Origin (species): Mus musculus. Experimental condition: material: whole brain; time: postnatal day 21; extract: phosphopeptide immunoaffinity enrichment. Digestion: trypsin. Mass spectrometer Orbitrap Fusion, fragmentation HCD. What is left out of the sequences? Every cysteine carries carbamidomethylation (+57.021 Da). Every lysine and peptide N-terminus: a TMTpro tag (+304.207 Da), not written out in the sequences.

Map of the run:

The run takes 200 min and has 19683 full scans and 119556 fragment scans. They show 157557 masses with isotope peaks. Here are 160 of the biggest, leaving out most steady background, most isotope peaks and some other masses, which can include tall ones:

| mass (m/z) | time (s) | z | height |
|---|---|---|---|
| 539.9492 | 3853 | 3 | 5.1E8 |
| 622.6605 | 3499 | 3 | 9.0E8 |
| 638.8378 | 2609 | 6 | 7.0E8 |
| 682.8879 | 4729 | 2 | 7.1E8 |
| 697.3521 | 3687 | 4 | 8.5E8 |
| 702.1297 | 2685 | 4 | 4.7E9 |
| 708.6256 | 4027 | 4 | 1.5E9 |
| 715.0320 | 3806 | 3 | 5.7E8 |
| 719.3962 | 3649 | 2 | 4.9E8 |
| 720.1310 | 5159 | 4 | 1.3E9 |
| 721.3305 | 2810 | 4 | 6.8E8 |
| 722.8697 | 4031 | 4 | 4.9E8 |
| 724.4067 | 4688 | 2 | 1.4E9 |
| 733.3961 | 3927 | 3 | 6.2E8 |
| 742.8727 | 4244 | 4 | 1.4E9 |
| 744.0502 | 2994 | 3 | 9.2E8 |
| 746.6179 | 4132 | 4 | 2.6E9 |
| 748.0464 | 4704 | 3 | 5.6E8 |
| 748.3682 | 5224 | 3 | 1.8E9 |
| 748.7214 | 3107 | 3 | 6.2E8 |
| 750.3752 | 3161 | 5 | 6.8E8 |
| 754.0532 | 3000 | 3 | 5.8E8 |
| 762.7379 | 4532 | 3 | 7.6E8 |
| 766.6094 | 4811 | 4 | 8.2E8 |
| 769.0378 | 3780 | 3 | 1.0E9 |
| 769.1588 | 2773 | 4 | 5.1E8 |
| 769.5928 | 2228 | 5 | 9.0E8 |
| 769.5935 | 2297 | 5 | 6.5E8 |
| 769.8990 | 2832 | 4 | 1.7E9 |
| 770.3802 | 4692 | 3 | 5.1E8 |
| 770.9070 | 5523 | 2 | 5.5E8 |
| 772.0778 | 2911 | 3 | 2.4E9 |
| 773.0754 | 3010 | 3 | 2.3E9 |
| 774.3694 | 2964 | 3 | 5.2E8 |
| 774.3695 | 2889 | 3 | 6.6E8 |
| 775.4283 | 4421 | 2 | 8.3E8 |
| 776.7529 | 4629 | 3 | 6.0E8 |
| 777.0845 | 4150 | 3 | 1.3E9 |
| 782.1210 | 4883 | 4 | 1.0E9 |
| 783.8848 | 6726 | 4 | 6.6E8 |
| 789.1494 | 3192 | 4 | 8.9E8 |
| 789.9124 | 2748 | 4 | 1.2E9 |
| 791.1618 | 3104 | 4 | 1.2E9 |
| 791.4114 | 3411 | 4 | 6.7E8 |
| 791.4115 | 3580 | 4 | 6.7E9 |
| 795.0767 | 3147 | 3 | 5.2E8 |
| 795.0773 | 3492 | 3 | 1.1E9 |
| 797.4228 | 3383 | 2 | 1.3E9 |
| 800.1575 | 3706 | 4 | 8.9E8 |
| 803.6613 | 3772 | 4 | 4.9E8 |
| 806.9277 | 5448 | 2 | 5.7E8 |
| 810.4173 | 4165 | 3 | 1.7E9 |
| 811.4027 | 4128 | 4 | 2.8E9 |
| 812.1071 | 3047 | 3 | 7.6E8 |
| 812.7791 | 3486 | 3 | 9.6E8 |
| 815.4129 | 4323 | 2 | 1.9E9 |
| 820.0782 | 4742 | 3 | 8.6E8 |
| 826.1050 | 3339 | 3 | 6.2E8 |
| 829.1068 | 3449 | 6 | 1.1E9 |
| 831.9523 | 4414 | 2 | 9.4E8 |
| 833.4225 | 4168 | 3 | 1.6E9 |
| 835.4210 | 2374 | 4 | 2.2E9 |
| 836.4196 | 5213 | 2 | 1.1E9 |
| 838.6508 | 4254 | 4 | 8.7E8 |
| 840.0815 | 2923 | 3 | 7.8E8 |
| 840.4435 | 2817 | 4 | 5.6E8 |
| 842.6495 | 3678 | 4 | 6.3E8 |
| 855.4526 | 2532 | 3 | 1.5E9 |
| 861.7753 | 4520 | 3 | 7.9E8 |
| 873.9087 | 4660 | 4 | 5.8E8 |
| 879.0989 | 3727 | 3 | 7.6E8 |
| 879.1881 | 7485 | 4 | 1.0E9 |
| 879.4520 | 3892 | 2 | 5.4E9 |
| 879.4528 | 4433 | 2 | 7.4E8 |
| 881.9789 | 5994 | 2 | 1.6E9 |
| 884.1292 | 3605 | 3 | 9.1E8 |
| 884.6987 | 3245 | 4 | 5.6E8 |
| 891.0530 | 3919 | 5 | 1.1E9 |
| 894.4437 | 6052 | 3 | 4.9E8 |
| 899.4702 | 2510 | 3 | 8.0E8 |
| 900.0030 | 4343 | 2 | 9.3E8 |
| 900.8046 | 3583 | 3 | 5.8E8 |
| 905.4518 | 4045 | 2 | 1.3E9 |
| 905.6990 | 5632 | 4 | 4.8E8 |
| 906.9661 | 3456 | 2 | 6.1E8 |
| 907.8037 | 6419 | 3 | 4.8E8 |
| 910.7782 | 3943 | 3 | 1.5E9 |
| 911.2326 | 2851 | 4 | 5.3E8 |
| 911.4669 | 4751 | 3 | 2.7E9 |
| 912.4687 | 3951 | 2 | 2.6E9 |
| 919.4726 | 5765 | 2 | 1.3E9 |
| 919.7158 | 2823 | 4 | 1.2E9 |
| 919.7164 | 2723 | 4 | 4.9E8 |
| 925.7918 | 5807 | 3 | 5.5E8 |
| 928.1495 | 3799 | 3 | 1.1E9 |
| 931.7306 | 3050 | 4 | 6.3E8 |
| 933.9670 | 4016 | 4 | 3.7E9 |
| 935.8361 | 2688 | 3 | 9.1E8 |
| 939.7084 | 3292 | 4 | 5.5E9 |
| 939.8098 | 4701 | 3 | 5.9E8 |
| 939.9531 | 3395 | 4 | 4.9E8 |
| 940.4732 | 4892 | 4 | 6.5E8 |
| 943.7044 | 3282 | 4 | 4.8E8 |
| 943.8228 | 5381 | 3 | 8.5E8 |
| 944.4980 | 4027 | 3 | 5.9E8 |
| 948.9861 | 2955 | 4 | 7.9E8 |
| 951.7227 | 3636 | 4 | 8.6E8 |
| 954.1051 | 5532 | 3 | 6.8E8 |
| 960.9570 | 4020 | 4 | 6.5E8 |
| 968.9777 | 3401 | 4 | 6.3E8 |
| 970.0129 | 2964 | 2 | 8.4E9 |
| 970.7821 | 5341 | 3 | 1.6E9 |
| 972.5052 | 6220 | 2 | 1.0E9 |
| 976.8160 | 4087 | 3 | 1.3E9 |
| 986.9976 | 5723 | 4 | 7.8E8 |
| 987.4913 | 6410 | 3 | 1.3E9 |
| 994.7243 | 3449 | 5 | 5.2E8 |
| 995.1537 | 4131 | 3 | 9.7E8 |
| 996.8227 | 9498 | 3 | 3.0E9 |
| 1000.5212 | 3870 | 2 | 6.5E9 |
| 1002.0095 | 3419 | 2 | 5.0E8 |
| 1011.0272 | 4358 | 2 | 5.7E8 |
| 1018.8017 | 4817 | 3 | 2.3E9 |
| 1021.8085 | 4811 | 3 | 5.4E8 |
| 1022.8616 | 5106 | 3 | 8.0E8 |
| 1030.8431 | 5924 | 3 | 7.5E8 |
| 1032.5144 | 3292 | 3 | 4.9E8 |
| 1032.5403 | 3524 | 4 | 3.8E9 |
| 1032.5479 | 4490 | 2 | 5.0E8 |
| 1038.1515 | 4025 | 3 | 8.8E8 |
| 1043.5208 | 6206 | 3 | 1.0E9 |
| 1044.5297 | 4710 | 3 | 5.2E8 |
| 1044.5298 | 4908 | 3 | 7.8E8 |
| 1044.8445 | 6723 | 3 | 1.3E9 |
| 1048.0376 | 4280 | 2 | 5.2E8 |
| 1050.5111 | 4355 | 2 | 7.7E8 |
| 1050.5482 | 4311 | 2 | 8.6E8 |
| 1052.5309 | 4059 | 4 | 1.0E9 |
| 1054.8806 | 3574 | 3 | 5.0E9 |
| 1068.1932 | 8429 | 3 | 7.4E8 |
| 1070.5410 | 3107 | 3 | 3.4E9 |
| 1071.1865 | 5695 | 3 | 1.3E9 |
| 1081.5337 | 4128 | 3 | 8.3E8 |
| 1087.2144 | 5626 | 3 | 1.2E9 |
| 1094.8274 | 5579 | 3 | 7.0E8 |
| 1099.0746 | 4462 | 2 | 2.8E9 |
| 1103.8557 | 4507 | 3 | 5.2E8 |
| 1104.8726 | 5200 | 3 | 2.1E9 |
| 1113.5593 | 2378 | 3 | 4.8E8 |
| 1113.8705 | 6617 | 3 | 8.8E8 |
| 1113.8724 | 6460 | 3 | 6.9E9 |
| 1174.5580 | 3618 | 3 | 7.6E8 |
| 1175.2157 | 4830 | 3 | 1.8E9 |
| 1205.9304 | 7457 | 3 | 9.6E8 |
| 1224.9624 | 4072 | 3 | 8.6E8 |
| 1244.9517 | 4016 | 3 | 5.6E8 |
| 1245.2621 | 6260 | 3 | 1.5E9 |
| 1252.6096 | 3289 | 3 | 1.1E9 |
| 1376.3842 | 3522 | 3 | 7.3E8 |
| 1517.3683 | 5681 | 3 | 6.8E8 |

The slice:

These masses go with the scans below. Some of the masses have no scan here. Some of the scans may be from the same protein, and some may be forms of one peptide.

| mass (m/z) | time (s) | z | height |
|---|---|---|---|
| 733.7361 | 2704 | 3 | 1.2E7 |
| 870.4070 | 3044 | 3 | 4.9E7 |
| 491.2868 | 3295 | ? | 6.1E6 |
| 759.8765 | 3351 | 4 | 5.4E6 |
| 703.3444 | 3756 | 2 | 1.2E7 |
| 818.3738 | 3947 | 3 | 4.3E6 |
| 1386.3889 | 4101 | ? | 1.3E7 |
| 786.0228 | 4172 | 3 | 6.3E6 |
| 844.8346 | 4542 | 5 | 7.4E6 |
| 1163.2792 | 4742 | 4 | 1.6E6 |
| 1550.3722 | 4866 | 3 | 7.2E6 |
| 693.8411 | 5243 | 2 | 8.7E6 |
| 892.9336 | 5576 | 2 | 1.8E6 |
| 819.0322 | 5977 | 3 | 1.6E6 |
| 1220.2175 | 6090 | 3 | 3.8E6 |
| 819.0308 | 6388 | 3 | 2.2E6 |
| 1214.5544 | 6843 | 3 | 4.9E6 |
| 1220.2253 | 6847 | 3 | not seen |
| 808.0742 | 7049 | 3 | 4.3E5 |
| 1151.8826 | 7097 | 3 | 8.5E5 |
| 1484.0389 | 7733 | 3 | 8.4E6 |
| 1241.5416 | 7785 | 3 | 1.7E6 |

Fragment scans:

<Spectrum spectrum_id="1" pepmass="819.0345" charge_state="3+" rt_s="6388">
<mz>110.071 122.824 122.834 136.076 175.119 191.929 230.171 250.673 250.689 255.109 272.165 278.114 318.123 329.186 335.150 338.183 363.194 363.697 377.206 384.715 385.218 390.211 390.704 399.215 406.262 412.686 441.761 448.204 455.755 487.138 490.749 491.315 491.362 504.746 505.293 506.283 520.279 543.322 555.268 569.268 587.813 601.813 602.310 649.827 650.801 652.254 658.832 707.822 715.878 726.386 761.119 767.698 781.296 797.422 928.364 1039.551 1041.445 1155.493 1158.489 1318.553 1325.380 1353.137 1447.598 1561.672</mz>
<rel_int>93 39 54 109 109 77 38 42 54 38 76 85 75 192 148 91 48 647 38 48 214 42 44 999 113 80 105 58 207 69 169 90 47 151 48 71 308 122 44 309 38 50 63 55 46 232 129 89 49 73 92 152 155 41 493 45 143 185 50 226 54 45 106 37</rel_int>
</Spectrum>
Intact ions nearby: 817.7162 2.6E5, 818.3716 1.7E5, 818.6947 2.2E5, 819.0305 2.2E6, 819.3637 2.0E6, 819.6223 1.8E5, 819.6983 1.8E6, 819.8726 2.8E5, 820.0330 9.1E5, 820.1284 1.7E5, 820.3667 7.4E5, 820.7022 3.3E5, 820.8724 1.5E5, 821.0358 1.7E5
Possible identities:
#1 THNS[Phospho]ALEYNIFEGMECR	99%
Protein: Dihydropyrimidinase-related protein 2 (Dpysl2, O08553)
Assignments: 175.119 = y1 | 335.150 = y2 | 652.254 = y5 | 781.296 = y6 | 928.364 = y7 | 1041.445 = y8 | 1155.493 = y9 | 1318.553 = y10 | 1447.598 = y11 | 406.262 = b1 | 543.322 = b2 | 272.165 = b2(2+) | 329.186 = b3(2+) | 412.686 = b4(2+) | 448.204 = b5(2+) | 504.746 = b6(2+) | 569.268 = b7(2+) | 650.801 = b8(2+) | 707.822 = b9(2+) | 318.123 = y2-17 | 726.386 = b4-98 | 363.697 = b4-98(2+) | 797.422 = b5-98 | 399.215 = b5-98(2+) | 455.755 = b6-98(2+) | 1039.551 = b7-98 | 520.279 = b7-98(2+) | 601.813 = b8-98(2+) | 658.832 = b9-98(2+) | 278.114 = internal-YN | 110.071 = imm. H | 136.076 = imm. Y | 602.310 = b8-98(2+)+i

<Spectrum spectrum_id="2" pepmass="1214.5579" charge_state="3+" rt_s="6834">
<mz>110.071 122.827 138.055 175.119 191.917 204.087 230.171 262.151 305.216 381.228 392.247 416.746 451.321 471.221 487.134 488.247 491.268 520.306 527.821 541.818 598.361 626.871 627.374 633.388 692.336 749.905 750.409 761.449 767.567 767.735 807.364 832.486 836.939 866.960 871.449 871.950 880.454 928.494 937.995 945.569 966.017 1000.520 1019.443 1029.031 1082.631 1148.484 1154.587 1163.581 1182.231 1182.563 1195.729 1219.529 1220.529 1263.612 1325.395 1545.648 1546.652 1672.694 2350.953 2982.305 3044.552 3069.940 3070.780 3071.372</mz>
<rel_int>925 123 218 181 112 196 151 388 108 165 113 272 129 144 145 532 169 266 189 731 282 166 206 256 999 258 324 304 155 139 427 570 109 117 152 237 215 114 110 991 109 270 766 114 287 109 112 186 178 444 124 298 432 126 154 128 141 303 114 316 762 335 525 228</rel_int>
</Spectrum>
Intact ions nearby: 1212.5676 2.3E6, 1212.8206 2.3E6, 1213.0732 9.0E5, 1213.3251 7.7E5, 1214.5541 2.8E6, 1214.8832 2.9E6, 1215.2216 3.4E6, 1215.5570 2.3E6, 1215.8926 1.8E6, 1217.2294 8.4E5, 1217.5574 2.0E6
Possible identities:
#1 SQLQALHIGMDSSSIGS[Phospho]GPGDAEPDDGFPESR	65%
#2 SQLQALHIGMDSSS[Phospho]IGSGPGDAEPDDGFPESR	30%
Positional isomers that this scan does not fully resolve.
Protein: Rho-associated protein kinase 2 (Rock2, P70336)
Assignments (best match): 175.119 = y1 | 262.151 = y2 | 488.247 = y4 | 692.336 = y6 | 807.364 = y7 | 1019.443 = y9 | 1148.484 = y10 | 1219.529 = y11 | 1545.648 = y15 | 392.247 = b1 | 520.306 = b2 | 633.388 = b3 | 761.449 = b4 | 832.486 = b5 | 945.569 = b6 | 1082.631 = b7 | 541.818 = b7(2+) | 598.361 = b8(2+) | 626.871 = b9(2+) | 749.905 = b11(2+) | 836.939 = b13(2+) | 880.454 = b14(2+) | 471.221 = y4-17 | 871.449 = b14-18(2+) | 110.071 = imm. H | 305.216 = intact tag | 627.374 = b9(2+)+i | 750.409 = b11(2+)+i | 871.950 = b14-18(2+)+i | 1220.529 = y11+i | 1546.652 = y15+i

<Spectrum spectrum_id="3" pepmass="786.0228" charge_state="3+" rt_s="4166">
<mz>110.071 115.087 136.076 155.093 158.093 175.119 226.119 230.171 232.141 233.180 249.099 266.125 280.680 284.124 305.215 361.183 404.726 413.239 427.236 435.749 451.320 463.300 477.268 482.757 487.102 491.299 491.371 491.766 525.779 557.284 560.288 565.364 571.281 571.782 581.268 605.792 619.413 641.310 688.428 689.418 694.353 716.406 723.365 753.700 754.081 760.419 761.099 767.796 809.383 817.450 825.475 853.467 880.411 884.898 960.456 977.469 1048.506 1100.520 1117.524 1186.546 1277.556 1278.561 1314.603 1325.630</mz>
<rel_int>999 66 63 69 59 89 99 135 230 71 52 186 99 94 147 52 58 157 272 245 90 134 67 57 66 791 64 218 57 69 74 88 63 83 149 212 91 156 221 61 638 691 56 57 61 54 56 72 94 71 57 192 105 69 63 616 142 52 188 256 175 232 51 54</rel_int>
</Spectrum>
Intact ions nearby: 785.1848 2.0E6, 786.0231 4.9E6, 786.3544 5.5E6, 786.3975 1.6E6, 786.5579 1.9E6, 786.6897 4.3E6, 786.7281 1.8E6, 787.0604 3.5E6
Possible identities:
#1 WPQHQCS[Phospho]APADLGYEGR	99%
Protein: Protein phosphatase 1E (Ppm1e, Q80TL0)
Assignments: 175.119 = y1 | 232.141 = y2 | 361.183 = y3 | 581.268 = y5 | 694.353 = y6 | 809.383 = y7 | 880.411 = y8 | 977.469 = y9 | 1048.506 = y10 | 491.299 = b1 | 716.406 = b3 | 853.467 = b4 | 427.236 = b4(2+) | 571.281 = b6(2+) | 158.093 = y1-17 | 1117.524 = y11-98 | 1277.556 = y12-98 | 482.757 = b5-17(2+) | 605.792 = b7-98(2+) | 641.310 = b8-98(2+) | 463.300 = a1 | 825.475 = a4 | 226.119 = internal-PQ | 266.125 = internal-QH | 284.124 = internal-PAD | 110.071 = imm. H | 136.076 = imm. Y | 305.215 = intact tag | 571.782 = b6(2+)+i | 1278.561 = y12-98+i

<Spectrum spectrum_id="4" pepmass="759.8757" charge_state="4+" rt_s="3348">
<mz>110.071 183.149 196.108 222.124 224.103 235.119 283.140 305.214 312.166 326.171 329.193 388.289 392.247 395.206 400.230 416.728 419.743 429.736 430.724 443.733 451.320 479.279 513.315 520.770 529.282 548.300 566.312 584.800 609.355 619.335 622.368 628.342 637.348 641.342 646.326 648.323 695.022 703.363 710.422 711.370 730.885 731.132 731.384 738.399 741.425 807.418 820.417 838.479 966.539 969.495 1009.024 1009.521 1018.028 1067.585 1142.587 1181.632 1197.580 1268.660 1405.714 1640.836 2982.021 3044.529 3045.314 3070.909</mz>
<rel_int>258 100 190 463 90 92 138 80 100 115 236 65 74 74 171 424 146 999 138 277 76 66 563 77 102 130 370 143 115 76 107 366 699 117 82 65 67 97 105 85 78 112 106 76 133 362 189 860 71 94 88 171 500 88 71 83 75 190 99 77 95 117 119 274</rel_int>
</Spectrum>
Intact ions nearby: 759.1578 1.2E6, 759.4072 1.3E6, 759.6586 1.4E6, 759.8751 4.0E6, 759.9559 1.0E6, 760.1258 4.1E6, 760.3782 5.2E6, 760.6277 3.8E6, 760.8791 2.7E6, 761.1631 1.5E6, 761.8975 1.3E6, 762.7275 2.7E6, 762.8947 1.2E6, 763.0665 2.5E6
Possible identities:
#1 SSSATS[Phospho]PPGQLPHHSNTQPLDLAPGR	98%
Protein: Ataxin-1-like (Atxn1l, P0C7T6)
Assignments: 329.193 = y3 | 400.230 = y4 | 513.315 = y5 | 628.342 = y6 | 741.425 = y7 | 838.479 = y8 | 419.743 = y8(2+) | 966.539 = y9 | 1067.585 = y10 | 1181.632 = y11 | 1268.660 = y12 | 1405.714 = y13 | 703.363 = y13(2+) | 820.417 = y15(2+) | 969.495 = y18(2+) | 1018.028 = y19(2+) | 711.370 = y20(3+) | 392.247 = b1 | 479.279 = b2 | 566.312 = b3 | 637.348 = b4 | 738.399 = b5 | 312.166 = y3-17 | 1009.024 = y19-18(2+) | 1009.521 = y19-17(2+) | 548.300 = b3-18 | 619.335 = b4-18 | 807.418 = b6-98 | 609.355 = a4 | 235.119 = internal-PH | 283.140 = internal-PGQ | 326.171 = internal-PLD | 110.071 = imm. H | 305.214 = intact tag

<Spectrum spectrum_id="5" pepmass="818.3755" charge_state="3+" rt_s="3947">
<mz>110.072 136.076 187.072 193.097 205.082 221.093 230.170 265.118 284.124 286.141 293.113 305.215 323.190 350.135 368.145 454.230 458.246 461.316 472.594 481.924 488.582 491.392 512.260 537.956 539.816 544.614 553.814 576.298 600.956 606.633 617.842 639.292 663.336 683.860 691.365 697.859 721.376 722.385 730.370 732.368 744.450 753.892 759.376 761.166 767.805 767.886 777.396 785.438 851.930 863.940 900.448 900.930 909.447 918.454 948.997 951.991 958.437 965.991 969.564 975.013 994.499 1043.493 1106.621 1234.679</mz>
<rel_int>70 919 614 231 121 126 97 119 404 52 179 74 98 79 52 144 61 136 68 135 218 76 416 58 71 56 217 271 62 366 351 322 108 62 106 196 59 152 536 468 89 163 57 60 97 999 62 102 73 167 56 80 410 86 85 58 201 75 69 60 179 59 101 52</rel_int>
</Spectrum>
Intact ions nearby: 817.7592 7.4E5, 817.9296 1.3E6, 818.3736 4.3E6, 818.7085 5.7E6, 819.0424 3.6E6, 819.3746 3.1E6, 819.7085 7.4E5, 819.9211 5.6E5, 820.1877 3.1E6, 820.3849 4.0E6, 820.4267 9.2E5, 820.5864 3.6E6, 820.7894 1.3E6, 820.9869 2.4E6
Possible identities:
#1 RPWPQHQCS[Phospho]APADLGYEG	99%
Protein: Protein phosphatase 1E (Ppm1e, Q80TL0)
Assignments: 205.082 = y2 | 368.145 = y3 | 461.316 = b1 | 744.450 = b3 | 969.564 = b5 | 1106.621 = b6 | 553.814 = b6(2+) | 1234.679 = b7 | 617.842 = b7(2+) | 697.859 = b8(2+) | 900.930 = b12(2+) | 958.437 = b13(2+) | 1043.493 = b15(2+) | 187.072 = y2-18 | 350.135 = y3-18 | 732.368 = b9-98(2+) | 767.886 = b10-98(2+) | 851.930 = b12-98(2+) | 909.447 = b13-98(2+) | 965.991 = b14-98(2+) | 994.499 = b15-98(2+) | 193.097 = internal-GY-28 | 221.093 = internal-GY | 265.118 = internal-YE-28 | 284.124 = internal-PAD | 286.141 = internal-DLG | 293.113 = internal-YE | 454.230 = internal-PADLG | 110.072 = imm. H | 136.076 = imm. Y | 305.215 = intact tag

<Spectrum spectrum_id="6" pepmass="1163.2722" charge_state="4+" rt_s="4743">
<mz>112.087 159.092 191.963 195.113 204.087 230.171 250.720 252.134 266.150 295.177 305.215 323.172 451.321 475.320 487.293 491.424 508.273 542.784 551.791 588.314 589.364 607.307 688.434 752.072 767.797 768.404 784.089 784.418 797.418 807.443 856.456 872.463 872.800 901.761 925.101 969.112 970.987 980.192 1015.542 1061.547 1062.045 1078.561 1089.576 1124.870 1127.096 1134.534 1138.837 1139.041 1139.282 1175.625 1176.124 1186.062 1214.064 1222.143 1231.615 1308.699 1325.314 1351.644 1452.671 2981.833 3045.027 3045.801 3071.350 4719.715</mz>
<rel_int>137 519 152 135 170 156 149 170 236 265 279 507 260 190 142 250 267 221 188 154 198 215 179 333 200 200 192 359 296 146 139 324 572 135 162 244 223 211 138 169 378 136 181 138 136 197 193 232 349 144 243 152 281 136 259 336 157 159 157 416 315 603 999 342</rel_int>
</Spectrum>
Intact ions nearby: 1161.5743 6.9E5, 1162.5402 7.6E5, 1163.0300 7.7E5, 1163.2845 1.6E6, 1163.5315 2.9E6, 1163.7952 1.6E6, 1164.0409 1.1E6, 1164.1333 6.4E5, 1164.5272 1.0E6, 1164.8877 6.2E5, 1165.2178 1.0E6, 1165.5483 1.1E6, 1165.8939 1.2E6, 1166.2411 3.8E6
Possible identities:
#1 AVNVS[Phospho]EESEWTEN[Deamidated]SFQGGQEDGGDDKETHGECK isolated at M+1	55%
#2 AVNVS[Phospho]EESEWTENSFQGGQEDGGDDKETHGECK isolated at M+2	20%
#3 AVNVS[Phospho]EESEWTENSFQ[Deamidated]GGQEDGGDDKETHGECK isolated at M+1	5%
The 1 Da shift has two readings: isotope or deamidation.
Protein: Protein phosphatase 1E (Ppm1e, Q80TL0)
Assignments (best match): 451.321 = y1 | 797.418 = y4 | 856.456 = y9(2+) | 970.987 = y12(2+) | 1214.064 = y17(2+) | 1351.644 = y19(2+) | 1452.671 = y21(2+) | 475.320 = b2 | 589.364 = b3 | 688.434 = b4 | 1015.542 = b7-98 | 1231.615 = b9-98 | 159.092 = imm. W | 305.215 = intact tag

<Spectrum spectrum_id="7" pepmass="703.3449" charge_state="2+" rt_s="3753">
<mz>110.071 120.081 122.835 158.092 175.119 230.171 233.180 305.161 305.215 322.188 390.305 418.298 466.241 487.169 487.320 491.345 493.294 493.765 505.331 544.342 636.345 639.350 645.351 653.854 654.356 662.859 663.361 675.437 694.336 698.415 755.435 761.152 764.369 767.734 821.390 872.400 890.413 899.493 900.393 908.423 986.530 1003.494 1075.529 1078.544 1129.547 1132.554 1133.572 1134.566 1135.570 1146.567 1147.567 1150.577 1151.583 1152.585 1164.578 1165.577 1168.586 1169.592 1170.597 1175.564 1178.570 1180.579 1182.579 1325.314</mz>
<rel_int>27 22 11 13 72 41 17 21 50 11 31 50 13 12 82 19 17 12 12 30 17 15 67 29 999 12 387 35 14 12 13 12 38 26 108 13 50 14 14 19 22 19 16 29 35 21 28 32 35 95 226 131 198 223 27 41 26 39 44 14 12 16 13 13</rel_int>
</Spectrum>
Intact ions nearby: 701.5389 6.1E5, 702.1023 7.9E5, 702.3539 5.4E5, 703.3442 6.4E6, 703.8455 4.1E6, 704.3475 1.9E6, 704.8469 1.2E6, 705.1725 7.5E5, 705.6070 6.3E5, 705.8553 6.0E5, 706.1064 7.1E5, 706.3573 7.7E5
Possible identities:
#1 LS[Phospho]GPGGSGSFR	99%
Protein: Alpha-internexin (Ina, P46660)
Assignments: 175.119 = y1 | 322.188 = y2 | 466.241 = y4 | 764.369 = y8 | 821.390 = y9 | 418.298 = b1 | 158.092 = y1-17 | 305.161 = y2-17 | 890.413 = y10-98 | 487.320 = b2-98 | 544.342 = b3-98 | 698.415 = b5-98 | 755.435 = b6-98 | 899.493 = b8-98 | 986.530 = b9-98 | 390.305 = a1 | 654.356 = precursor-98(2+) | 694.336 = precursor-18(2+) | 120.081 = imm. F | 305.215 = intact tag

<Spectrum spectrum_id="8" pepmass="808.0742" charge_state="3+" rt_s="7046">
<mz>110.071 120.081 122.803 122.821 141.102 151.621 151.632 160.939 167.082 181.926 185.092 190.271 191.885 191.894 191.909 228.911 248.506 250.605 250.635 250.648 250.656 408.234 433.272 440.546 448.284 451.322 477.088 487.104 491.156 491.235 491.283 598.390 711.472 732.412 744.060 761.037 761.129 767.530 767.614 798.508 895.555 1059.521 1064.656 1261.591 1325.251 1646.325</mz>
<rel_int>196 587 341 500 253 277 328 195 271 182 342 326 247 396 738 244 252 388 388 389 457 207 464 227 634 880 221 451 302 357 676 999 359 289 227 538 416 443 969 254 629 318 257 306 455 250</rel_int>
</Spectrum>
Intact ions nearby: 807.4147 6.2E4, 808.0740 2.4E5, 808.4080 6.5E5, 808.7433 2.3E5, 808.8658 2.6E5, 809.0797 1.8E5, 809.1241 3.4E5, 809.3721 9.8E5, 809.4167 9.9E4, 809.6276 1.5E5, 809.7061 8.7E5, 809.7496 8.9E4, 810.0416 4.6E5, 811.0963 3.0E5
Possible identities:
#1 QLAS[Phospho]EEDDSPAPSLFK	98%
Protein: Conserved oligomeric Golgi complex subunit 1 (Cog1, Q9Z160)
Assignments: 451.322 = y1 | 598.390 = y2 | 711.472 = y3 | 798.508 = y4 | 895.555 = y5 | 448.284 = y5(2+) | 433.272 = b1 | 1059.521 = b7-98 | 1261.591 = b9-98 | 120.081 = imm. F

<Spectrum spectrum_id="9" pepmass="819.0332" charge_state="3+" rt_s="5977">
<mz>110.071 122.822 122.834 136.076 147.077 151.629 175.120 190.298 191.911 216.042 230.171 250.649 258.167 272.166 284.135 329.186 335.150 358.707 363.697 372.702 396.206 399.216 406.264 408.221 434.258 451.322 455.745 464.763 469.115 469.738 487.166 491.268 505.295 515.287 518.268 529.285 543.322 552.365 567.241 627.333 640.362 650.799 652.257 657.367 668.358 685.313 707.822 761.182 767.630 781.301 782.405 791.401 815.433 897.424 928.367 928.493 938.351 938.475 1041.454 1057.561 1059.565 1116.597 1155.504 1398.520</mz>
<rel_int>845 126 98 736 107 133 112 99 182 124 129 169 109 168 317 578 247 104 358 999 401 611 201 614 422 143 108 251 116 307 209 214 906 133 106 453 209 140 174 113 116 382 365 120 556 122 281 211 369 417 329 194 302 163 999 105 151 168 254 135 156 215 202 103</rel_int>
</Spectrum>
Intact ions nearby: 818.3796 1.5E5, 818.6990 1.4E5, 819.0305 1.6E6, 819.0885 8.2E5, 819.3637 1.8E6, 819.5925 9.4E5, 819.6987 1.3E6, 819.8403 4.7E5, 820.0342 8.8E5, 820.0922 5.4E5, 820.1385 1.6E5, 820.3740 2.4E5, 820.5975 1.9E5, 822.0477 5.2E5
Same precursor as scan 1, but 7 min earlier. A modification may sit on another residue here, which would move the fragments between the two sites. The peaks in common include scan 1's b9(2+), y1, y2, y5, y6, y7, y8 and y9.
Possible identities:
#1 THNSALEY[Phospho]NIFEGMECR	99%
Protein: Dihydropyrimidinase-related protein 2 (Dpysl2, O08553)
Assignments: 175.120 = y1 | 335.150 = y2 | 652.257 = y5 | 781.301 = y6 | 928.367 = y7 | 1041.454 = y8 | 1155.504 = y9 | 1398.520 = y10 | 406.264 = b1 | 543.322 = b2 | 272.166 = b2(2+) | 657.367 = b3 | 329.186 = b3(2+) | 372.702 = b4(2+) | 815.433 = b5 | 408.221 = b5(2+) | 464.763 = b6(2+) | 1057.561 = b7 | 529.285 = b7(2+) | 650.799 = b8(2+) | 707.822 = b9(2+) | 363.697 = b4-18(2+) | 399.216 = b5-18(2+) | 110.071 = imm. H | 136.076 = imm. Y | 216.042 = imm. Y(ph)

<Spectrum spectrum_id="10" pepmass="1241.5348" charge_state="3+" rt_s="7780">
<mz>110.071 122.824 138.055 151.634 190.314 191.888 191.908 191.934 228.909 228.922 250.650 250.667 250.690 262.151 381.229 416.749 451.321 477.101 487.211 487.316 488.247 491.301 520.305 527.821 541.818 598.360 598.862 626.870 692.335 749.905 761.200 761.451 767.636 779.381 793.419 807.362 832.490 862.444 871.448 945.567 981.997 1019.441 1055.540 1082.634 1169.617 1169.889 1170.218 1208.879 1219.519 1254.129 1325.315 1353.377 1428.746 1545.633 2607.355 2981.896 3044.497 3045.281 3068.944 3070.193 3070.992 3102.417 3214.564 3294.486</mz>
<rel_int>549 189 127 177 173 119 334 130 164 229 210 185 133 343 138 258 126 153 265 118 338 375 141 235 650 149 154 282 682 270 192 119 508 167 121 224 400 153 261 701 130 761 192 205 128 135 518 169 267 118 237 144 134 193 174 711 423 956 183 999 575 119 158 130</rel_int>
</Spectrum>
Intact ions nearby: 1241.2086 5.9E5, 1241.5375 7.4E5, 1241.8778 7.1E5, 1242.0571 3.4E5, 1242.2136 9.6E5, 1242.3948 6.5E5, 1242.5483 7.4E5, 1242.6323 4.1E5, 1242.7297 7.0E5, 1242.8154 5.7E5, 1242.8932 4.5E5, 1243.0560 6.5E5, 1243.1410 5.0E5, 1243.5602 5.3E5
Possible identities:
#1 SQLQALHIGMDSSS[Phospho]IGS[Phospho]GPGDAEPDDGFPESR isolated at M+1	60%
#2 SQLQALHIGMDSS[Phospho]SIGS[Phospho]GPGDAEPDDGFPESR isolated at M+1	30%
Positional isomers that this scan does not fully resolve.
Protein: Rho-associated protein kinase 2 (Rock2, P70336)
Assignments (best match): 262.151 = y2 | 488.247 = y4 | 692.335 = y6 | 807.362 = y7 | 1019.441 = y9 | 1219.519 = y11 | 1545.633 = y15 | 520.305 = b2 | 761.451 = b4 | 832.490 = b5 | 945.567 = b6 | 1082.634 = b7 | 541.818 = b7(2+) | 598.360 = b8(2+) | 626.870 = b9(2+) | 749.905 = b11(2+) | 793.419 = b12(2+) | 871.448 = b14-98(2+) | 110.071 = imm. H | 598.862 = b8(2+)+i

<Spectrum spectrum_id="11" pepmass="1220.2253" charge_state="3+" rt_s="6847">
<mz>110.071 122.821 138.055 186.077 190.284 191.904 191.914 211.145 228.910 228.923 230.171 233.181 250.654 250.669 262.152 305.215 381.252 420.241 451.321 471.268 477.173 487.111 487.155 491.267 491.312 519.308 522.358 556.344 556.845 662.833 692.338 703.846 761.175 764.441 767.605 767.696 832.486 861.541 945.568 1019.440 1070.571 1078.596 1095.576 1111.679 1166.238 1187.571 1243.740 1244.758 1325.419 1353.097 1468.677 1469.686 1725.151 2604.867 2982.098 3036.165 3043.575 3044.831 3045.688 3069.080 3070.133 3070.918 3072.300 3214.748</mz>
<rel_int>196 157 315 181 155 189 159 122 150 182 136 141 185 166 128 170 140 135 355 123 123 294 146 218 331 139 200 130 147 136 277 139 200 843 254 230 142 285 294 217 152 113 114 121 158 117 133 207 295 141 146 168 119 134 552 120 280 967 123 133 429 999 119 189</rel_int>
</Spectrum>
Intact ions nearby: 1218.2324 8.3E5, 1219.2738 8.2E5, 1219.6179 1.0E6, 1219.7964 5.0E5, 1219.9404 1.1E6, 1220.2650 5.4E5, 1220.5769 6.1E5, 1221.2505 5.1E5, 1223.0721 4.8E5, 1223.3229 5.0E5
Possible identities:
#1 SQLQALHIGM[Oxidation]DS[Phospho]SSIGSGPGDAEPDDGFPESR isolated at M+1	15%
#2 SQLQALHIGM[Oxidation]DSSSIGS[Phospho]GPGDAEPDDGFPESR isolated at M+1	15%
#3 SQLQALHIGM[Oxidation]DSS[Phospho]SIGSGPGDAEPDDGFPESR isolated at M+1	15%
#4 SQLQALHIGM[Oxidation]DSSS[Phospho]IGSGPGDAEPDDGFPESR isolated at M+1	10%
Positional isomers that this scan does not fully resolve.
Protein: Rho-associated protein kinase 2 (Rock2, P70336), if the peptide is right
Assignments (best match): 262.152 = y2 | 692.338 = y6 | 1019.440 = y9 | 832.486 = b5 | 945.568 = b6 | 110.071 = imm. H | 305.215 = intact tag

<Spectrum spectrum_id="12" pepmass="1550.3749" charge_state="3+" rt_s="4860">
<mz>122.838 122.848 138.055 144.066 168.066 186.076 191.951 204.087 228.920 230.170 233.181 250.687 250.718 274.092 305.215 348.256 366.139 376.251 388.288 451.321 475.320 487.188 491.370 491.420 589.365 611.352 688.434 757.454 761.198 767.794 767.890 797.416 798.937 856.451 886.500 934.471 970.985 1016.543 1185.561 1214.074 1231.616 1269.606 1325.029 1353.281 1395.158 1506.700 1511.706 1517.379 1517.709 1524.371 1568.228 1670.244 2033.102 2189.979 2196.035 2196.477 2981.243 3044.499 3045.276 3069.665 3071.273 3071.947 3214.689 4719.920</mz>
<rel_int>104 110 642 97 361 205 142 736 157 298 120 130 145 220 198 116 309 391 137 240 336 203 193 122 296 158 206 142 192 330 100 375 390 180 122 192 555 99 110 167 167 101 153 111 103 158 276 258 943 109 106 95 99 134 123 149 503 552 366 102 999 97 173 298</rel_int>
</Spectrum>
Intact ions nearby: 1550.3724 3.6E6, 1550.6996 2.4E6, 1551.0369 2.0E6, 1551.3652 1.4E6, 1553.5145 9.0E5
Possible identities:
#1 AVNVS[Phospho]EESEWTENSFQGGQEDGGDDKETHGECK isolated at M+1	70%
#2 AVNVS[Phospho]EESEWTEN[Deamidated]SFQGGQEDGGDDKETHGECK	20%
#3 AVNVSEES[Phospho]EWTENSFQGGQEDGGDDKETHGECK isolated at M+1	5%
Protein: Protein phosphatase 1E (Ppm1e, Q80TL0)
Assignments (best match): 451.321 = y1 | 611.352 = y2 | 797.416 = y4 | 934.471 = y5 | 798.937 = y8(2+) | 856.451 = y9(2+) | 970.985 = y12(2+) | 1185.561 = y16(2+) | 1214.074 = y17(2+) | 1395.158 = y20(2+) | 376.251 = b1 | 475.320 = b2 | 589.365 = b3 | 688.434 = b4 | 757.454 = b5-98 | 886.500 = b6-98 | 1231.616 = b9-98 | 348.256 = a1 | 1517.379 = precursor-98(3+) | 305.215 = intact tag | 1517.709 = precursor-98(3+)+i

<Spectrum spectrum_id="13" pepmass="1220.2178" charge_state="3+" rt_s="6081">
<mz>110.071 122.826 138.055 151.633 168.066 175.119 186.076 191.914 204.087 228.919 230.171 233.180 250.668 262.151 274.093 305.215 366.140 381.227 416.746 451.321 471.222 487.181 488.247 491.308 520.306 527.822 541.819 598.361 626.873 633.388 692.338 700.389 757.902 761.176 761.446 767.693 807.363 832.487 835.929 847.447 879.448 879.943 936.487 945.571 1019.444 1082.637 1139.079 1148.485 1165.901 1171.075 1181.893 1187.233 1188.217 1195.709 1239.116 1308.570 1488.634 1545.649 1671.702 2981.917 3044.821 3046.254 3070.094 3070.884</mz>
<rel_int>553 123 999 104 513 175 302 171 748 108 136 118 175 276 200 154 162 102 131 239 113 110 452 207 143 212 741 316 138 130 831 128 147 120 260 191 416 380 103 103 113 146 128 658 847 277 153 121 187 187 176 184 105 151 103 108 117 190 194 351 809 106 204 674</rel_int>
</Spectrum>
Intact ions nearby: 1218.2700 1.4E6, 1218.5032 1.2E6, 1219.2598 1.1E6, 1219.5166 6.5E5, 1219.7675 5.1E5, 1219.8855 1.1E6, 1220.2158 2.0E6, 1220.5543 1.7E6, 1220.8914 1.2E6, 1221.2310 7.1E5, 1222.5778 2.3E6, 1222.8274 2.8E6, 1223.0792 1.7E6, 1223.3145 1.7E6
Possible identities:
#1 SQLQALHIGM[Oxidation]DSS[Phospho]SIGSGPGDAEPDDGFPESR isolated at M+1	50%
#2 SQLQALHIGM[Oxidation]DS[Phospho]SSIGSGPGDAEPDDGFPESR isolated at M+1	40%
#3 SQLQALHIGM[Oxidation]DSSS[Phospho]IGSGPGDAEPDDGFPESR isolated at M+1	5%
Positional isomers that this scan does not fully resolve.
Protein: Rho-associated protein kinase 2 (Rock2, P70336)
Assignments (best match): 175.119 = y1 | 262.151 = y2 | 488.247 = y4 | 692.338 = y6 | 807.363 = y7 | 1019.444 = y9 | 1148.485 = y10 | 1488.634 = y14 | 1545.649 = y15 | 520.306 = b2 | 633.388 = b3 | 761.446 = b4 | 832.487 = b5 | 945.571 = b6 | 1082.637 = b7 | 541.819 = b7(2+) | 1195.709 = b8 | 598.361 = b8(2+) | 626.873 = b9(2+) | 700.389 = b10(2+) | 757.902 = b11(2+) | 471.222 = y4-17 | 1671.702 = y17-18 | 835.929 = b13-98(2+) | 879.448 = b14-98(2+) | 1171.075 = b21-98(2+) | 1187.233 = precursor-98(3+) | 110.071 = imm. H | 305.215 = intact tag | 879.943 = b14-98(2+)+i

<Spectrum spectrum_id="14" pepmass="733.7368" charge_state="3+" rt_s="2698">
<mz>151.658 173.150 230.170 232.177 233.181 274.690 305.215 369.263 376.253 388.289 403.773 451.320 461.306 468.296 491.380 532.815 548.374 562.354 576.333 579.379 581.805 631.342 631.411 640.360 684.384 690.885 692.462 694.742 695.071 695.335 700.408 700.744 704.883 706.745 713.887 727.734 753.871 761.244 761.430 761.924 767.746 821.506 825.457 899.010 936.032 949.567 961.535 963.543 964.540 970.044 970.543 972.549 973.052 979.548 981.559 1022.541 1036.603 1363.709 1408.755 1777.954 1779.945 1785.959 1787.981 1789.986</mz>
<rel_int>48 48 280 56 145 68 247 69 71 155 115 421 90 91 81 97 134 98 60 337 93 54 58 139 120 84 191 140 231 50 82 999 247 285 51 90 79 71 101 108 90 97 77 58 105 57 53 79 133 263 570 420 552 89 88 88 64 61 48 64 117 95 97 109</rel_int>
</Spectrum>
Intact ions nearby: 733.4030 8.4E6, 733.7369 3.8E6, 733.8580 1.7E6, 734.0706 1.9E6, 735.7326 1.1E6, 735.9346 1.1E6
Possible identities:
#1 KS[Phospho]EESQEIQK isolated at M+1	99%
Protein: Rho-associated protein kinase 2 (Rock2, P70336)
Assignments: 451.320 = y1 | 579.379 = y2 | 692.462 = y3 | 821.506 = y4 | 949.567 = y5 | 1036.603 = y6 | 369.263 = b1(2+) | 581.805 = b4(2+) | 753.871 = b7(2+) | 562.354 = y2-17 | 1363.709 = y9-98 | 403.773 = b2-98(2+) | 468.296 = b3-98(2+) | 532.815 = b4-98(2+) | 576.333 = b5-98(2+) | 640.360 = b6-98(2+) | 1408.755 = b7-98 | 704.883 = b7-98(2+) | 761.430 = b8-98(2+) | 825.457 = b9-98(2+) | 700.744 = precursor-98(3+) | 727.734 = precursor-17(3+) | 305.215 = intact tag

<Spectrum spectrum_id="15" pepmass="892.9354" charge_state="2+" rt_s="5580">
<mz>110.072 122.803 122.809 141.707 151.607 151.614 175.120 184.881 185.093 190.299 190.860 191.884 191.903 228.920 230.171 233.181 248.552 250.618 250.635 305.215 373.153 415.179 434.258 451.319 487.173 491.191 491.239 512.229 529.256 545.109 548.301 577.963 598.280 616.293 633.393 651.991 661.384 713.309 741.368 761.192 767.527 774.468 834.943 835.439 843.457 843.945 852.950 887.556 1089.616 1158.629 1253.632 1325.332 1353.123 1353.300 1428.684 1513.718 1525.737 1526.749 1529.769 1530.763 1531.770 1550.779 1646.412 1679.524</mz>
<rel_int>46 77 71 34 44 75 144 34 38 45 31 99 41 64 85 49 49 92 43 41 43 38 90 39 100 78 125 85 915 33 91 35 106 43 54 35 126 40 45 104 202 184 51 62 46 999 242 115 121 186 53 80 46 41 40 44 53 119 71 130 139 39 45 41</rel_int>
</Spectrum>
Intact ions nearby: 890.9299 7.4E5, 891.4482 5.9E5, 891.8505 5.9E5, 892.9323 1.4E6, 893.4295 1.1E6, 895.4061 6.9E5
Possible identities:
#1 ENLLLSDS[Phospho]PPCR	99%
Protein: Rho-associated protein kinase 2 (Rock2, P70336)
Assignments: 175.120 = y1 | 529.256 = y4 | 434.258 = b1 | 548.301 = b2 | 661.384 = b3 | 774.468 = b4 | 887.556 = b5 | 1089.616 = b7 | 415.179 = y3-17 | 512.229 = y4-17 | 598.280 = y5-98 | 713.309 = y6-98 | 1253.632 = y11-98 | 1158.629 = b8-98 | 633.393 = a3 | 843.945 = precursor-98(2+) | 305.215 = intact tag

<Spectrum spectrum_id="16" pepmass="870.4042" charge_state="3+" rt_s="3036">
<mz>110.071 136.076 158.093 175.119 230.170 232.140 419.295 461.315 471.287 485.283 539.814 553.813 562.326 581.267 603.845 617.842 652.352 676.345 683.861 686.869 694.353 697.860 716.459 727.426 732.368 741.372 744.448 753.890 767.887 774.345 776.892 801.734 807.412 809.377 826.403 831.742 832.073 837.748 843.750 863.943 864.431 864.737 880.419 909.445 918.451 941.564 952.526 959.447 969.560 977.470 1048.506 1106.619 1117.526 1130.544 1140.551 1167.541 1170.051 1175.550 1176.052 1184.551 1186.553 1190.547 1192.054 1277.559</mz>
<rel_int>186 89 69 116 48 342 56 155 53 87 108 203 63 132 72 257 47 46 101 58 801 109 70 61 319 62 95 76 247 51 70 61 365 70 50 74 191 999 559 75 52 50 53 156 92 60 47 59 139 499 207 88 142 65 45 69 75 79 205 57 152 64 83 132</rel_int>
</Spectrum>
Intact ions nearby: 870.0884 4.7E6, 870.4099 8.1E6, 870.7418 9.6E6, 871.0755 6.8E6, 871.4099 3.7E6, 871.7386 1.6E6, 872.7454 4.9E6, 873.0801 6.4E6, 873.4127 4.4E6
Against scan 5, this peptide measures about 156.09 Da heavier. Recurring here: scan 5's b1, b3, b5, b6, b6(2+), b7(2+) and b8(2+).
Possible identities:
#1 RPWPQHQCS[Phospho]APADLGYEGR	99%
Protein: Protein phosphatase 1E (Ppm1e, Q80TL0)
Assignments: 175.119 = y1 | 232.140 = y2 | 581.267 = y5 | 694.353 = y6 | 809.377 = y7 | 880.419 = y8 | 977.470 = y9 | 1048.506 = y10 | 461.315 = b1 | 744.448 = b3 | 969.560 = b5 | 485.283 = b5(2+) | 1106.619 = b6 | 553.813 = b6(2+) | 617.842 = b7(2+) | 697.860 = b8(2+) | 158.093 = y1-17 | 676.345 = y6-18 | 1117.526 = y11-98 | 1277.559 = y12-98 | 727.426 = b3-17 | 952.526 = b5-17 | 732.368 = b9-98(2+) | 767.887 = b10-98(2+) | 909.445 = b13-98(2+) | 1140.551 = b17-98(2+) | 716.459 = a3 | 941.564 = a5 | 837.748 = precursor-98(3+) | 864.737 = precursor-17(3+) | 110.071 = imm. H | 136.076 = imm. Y

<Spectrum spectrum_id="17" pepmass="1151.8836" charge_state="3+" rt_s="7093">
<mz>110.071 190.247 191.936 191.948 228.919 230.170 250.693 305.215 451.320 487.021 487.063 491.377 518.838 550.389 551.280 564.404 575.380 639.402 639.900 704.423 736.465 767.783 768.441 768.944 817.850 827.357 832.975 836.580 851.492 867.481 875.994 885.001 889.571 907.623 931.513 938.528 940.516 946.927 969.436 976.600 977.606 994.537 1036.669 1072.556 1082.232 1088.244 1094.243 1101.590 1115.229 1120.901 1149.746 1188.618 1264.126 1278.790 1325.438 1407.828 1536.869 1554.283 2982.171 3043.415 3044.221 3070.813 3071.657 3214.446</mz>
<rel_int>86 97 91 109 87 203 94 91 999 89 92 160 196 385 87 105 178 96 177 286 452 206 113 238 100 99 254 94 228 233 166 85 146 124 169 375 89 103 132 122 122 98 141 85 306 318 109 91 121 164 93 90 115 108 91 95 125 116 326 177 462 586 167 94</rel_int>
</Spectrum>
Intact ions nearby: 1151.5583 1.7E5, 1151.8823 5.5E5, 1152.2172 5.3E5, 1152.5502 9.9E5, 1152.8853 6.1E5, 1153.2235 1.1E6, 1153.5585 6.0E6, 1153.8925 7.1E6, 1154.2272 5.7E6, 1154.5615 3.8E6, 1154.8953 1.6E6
Possible identities:
#1 MDETGMVHCDT[Phospho]AVGTPDYISPEVLK	65%
#2 MDETGMVHCDTAVGTPDY[Phospho]ISPEVLK	10%
#3 MDETGMVHCDTAVGT[Phospho]PDYISPEVLK	10%
Positional isomers that this scan does not fully resolve.
Protein: Rho-associated protein kinase 2 (Rock2, P70336)
Assignments (best match): 451.320 = y1 | 564.404 = y2 | 889.571 = y5 | 976.600 = y6 | 551.280 = b2 | 969.436 = b6 | 938.528 = y15-98(2+) | 817.850 = b12-98(2+) | 110.071 = imm. H | 305.215 = intact tag | 977.606 = y6+i

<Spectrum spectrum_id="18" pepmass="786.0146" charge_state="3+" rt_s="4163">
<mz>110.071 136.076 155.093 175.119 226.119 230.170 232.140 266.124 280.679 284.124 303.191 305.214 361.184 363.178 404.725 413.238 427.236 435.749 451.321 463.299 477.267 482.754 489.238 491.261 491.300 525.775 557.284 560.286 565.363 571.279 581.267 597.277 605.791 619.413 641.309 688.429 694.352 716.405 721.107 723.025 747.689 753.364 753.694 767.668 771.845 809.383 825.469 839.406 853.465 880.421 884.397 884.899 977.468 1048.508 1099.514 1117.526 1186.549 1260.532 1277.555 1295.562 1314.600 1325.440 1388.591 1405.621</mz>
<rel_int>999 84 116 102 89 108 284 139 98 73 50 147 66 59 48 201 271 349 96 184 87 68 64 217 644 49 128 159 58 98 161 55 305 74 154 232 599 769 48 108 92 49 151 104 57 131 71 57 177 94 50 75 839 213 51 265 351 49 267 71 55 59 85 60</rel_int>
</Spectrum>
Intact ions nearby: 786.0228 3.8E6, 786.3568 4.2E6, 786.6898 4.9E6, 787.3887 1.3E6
Same precursor as scan 3 and at about the same time. Recurring here: that scan's y2, y3, y5, y6, y7, y8, y9 and y10.
Possible identities:
#1 WPQHQCS[Phospho]APADLGYEGR	99%
Protein: Protein phosphatase 1E (Ppm1e, Q80TL0)
Assignments: 175.119 = y1 | 232.140 = y2 | 361.184 = y3 | 581.267 = y5 | 694.352 = y6 | 809.383 = y7 | 880.421 = y8 | 977.468 = y9 | 489.238 = y9(2+) | 1048.508 = y10 | 716.405 = b3 | 853.465 = b4 | 427.236 = b4(2+) | 491.261 = b5(2+) | 571.279 = b6(2+) | 1117.526 = y11-98 | 1277.555 = y12-98 | 1405.621 = y13-98 | 771.845 = y14-98(2+) | 884.397 = y16-98(2+) | 482.754 = b5-17(2+) | 605.791 = b7-98(2+) | 641.309 = b8-98(2+) | 839.406 = b12-98(2+) | 463.299 = a1 | 825.469 = a4 | 753.364 = precursor-98(3+) | 226.119 = internal-PQ | 266.124 = internal-QH | 284.124 = internal-PAD | 363.178 = internal-PQH | 110.071 = imm. H | 136.076 = imm. Y | 305.214 = intact tag | 884.899 = y16-98(2+)+i

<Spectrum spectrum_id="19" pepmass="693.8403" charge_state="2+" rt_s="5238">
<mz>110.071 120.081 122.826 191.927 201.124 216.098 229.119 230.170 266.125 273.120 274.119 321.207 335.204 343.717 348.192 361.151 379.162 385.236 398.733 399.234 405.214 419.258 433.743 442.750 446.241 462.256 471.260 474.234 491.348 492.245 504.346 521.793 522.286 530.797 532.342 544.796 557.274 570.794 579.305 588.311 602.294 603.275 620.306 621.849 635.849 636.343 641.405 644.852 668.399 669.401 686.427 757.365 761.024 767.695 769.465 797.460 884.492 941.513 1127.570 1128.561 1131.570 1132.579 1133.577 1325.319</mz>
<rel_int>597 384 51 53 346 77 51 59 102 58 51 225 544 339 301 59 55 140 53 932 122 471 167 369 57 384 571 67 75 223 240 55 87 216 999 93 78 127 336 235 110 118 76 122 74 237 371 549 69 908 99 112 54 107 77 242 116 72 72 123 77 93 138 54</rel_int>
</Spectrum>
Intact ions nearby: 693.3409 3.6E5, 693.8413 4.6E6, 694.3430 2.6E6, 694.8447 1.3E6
Possible identities:
#1 NLHQSGFS[Phospho]L	99%
Protein: Dihydropyrimidinase-related protein 2 (Dpysl2, O08553) (or a close relative)
Assignments: 419.258 = b1 | 532.342 = b2 | 669.401 = b3 | 797.460 = b4 | 399.234 = b4(2+) | 884.492 = b5 | 442.750 = b5(2+) | 941.513 = b6 | 471.260 = b6(2+) | 544.796 = b7(2+) | 201.124 = y2-98 | 348.192 = y3-98 | 405.214 = y4-98 | 492.245 = y5-98 | 620.306 = y6-98 | 757.365 = y7-98 | 433.743 = b5-18(2+) | 462.256 = b6-18(2+) | 579.305 = b8-98(2+) | 504.346 = a2 | 641.405 = a3 | 769.465 = a4 | 644.852 = precursor-98(2+) | 216.098 = internal-QS | 266.125 = internal-HQ | 273.120 = internal-QSG | 110.071 = imm. H | 120.081 = imm. F

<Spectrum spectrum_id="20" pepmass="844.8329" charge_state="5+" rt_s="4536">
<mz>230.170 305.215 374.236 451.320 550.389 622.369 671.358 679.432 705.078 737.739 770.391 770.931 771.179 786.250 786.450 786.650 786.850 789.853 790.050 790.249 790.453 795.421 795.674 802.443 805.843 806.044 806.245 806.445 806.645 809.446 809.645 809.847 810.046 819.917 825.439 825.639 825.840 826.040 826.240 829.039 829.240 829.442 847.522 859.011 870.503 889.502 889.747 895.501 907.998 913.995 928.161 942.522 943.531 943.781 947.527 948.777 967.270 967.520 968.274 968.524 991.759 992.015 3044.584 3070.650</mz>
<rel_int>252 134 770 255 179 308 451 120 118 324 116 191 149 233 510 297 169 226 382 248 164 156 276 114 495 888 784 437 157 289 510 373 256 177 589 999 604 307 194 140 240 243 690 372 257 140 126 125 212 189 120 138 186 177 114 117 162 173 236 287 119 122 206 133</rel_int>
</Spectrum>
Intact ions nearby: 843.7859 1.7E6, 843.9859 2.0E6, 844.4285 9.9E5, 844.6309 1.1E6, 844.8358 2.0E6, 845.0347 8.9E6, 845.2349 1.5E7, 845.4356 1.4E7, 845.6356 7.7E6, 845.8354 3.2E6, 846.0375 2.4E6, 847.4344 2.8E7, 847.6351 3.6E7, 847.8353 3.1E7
Possible identities: none found

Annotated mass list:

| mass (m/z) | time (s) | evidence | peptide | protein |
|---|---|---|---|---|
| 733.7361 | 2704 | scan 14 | KS[Phospho]EESQEIQK isolated at M+1 | Rock2 |
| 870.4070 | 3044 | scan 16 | RPWPQHQCS[Phospho]APADLGYEGR | Ppm1e |
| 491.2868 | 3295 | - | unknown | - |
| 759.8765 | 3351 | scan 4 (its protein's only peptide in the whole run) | SSSATS[Phospho]PPGQLPHHSNTQPLDLAPGR | Atxn1l (rests on one peptide) |
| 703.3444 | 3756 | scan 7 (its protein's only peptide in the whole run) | LS[Phospho]GPGGSGSFR | Ina (rests on one peptide) |
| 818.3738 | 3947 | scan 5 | RPWPQHQCS[Phospho]APADLGYEG | Ppm1e |
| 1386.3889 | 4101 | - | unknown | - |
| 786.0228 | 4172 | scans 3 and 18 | WPQHQCS[Phospho]APADLGYEGR | Ppm1e |
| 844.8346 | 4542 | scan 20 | unknown | - |
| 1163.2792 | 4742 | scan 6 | AVNVS[Phospho]EESEWTEN[Deamidated]SFQGGQEDGGDDKETHGECK isolated at M+1 (uncertain) | Ppm1e |
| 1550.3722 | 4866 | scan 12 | AVNVS[Phospho]EESEWTENSFQGGQEDGGDDKETHGECK isolated at M+1 (modification uncertain) | Ppm1e |
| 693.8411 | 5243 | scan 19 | NLHQSGFS[Phospho]L | Dpysl2 (or a close relative) |
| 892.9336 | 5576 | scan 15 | ENLLLSDS[Phospho]PPCR | Rock2 |
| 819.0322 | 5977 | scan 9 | THNSALEY[Phospho]NIFEGMECR | Dpysl2 |
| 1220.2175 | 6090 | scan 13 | SQLQALHIGM[Oxidation]DSS[Phospho]SIGSGPGDAEPDDGFPESR isolated at M+1 (site uncertain) | Rock2 |
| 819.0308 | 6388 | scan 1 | THNS[Phospho]ALEYNIFEGMECR | Dpysl2 |
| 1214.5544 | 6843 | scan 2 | SQLQALHIGMDSSSIGS[Phospho]GPGDAEPDDGFPESR (site uncertain) | Rock2 |
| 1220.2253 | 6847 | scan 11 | SQLQALHIGM[Oxidation]DS[Phospho]SSIGSGPGDAEPDDGFPESR isolated at M+1 (only a guess) | Rock2, if the peptide is right |
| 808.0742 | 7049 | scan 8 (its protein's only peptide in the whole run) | QLAS[Phospho]EEDDSPAPSLFK | Cog1 (rests on one peptide) |
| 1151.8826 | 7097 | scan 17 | MDETGMVHCDT[Phospho]AVGTPDYISPEVLK (site uncertain) | Rock2 |
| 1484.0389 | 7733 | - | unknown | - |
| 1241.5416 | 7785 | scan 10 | SQLQALHIGMDSSS[Phospho]IGS[Phospho]GPGDAEPDDGFPESR isolated at M+1 (site uncertain) | Rock2 |

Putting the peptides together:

- Scans 1, 9 and 19: 2 peptides of Dihydropyrimidinase-related protein 2 (Dpysl2, O08553). These scans cover residues 424-440 and 533-541 of its 572 residues. 1 of the peptides could also come from a close relative.
- Scans 2, 10, 13, 14, 15 and 17: 4 peptides of Rho-associated protein kinase 2 (Rock2, P70336). These scans cover residues 239-263, 418-429, 438-447 and 1121-1152 of its 1388 residues. Scan 11 may belong here too.
- Scans 3, 5, 6, 12, 16 and 18: 4 peptides of Protein phosphatase 1E (Ppm1e, Q80TL0). These scans cover residues 491-542 of its 749 residues.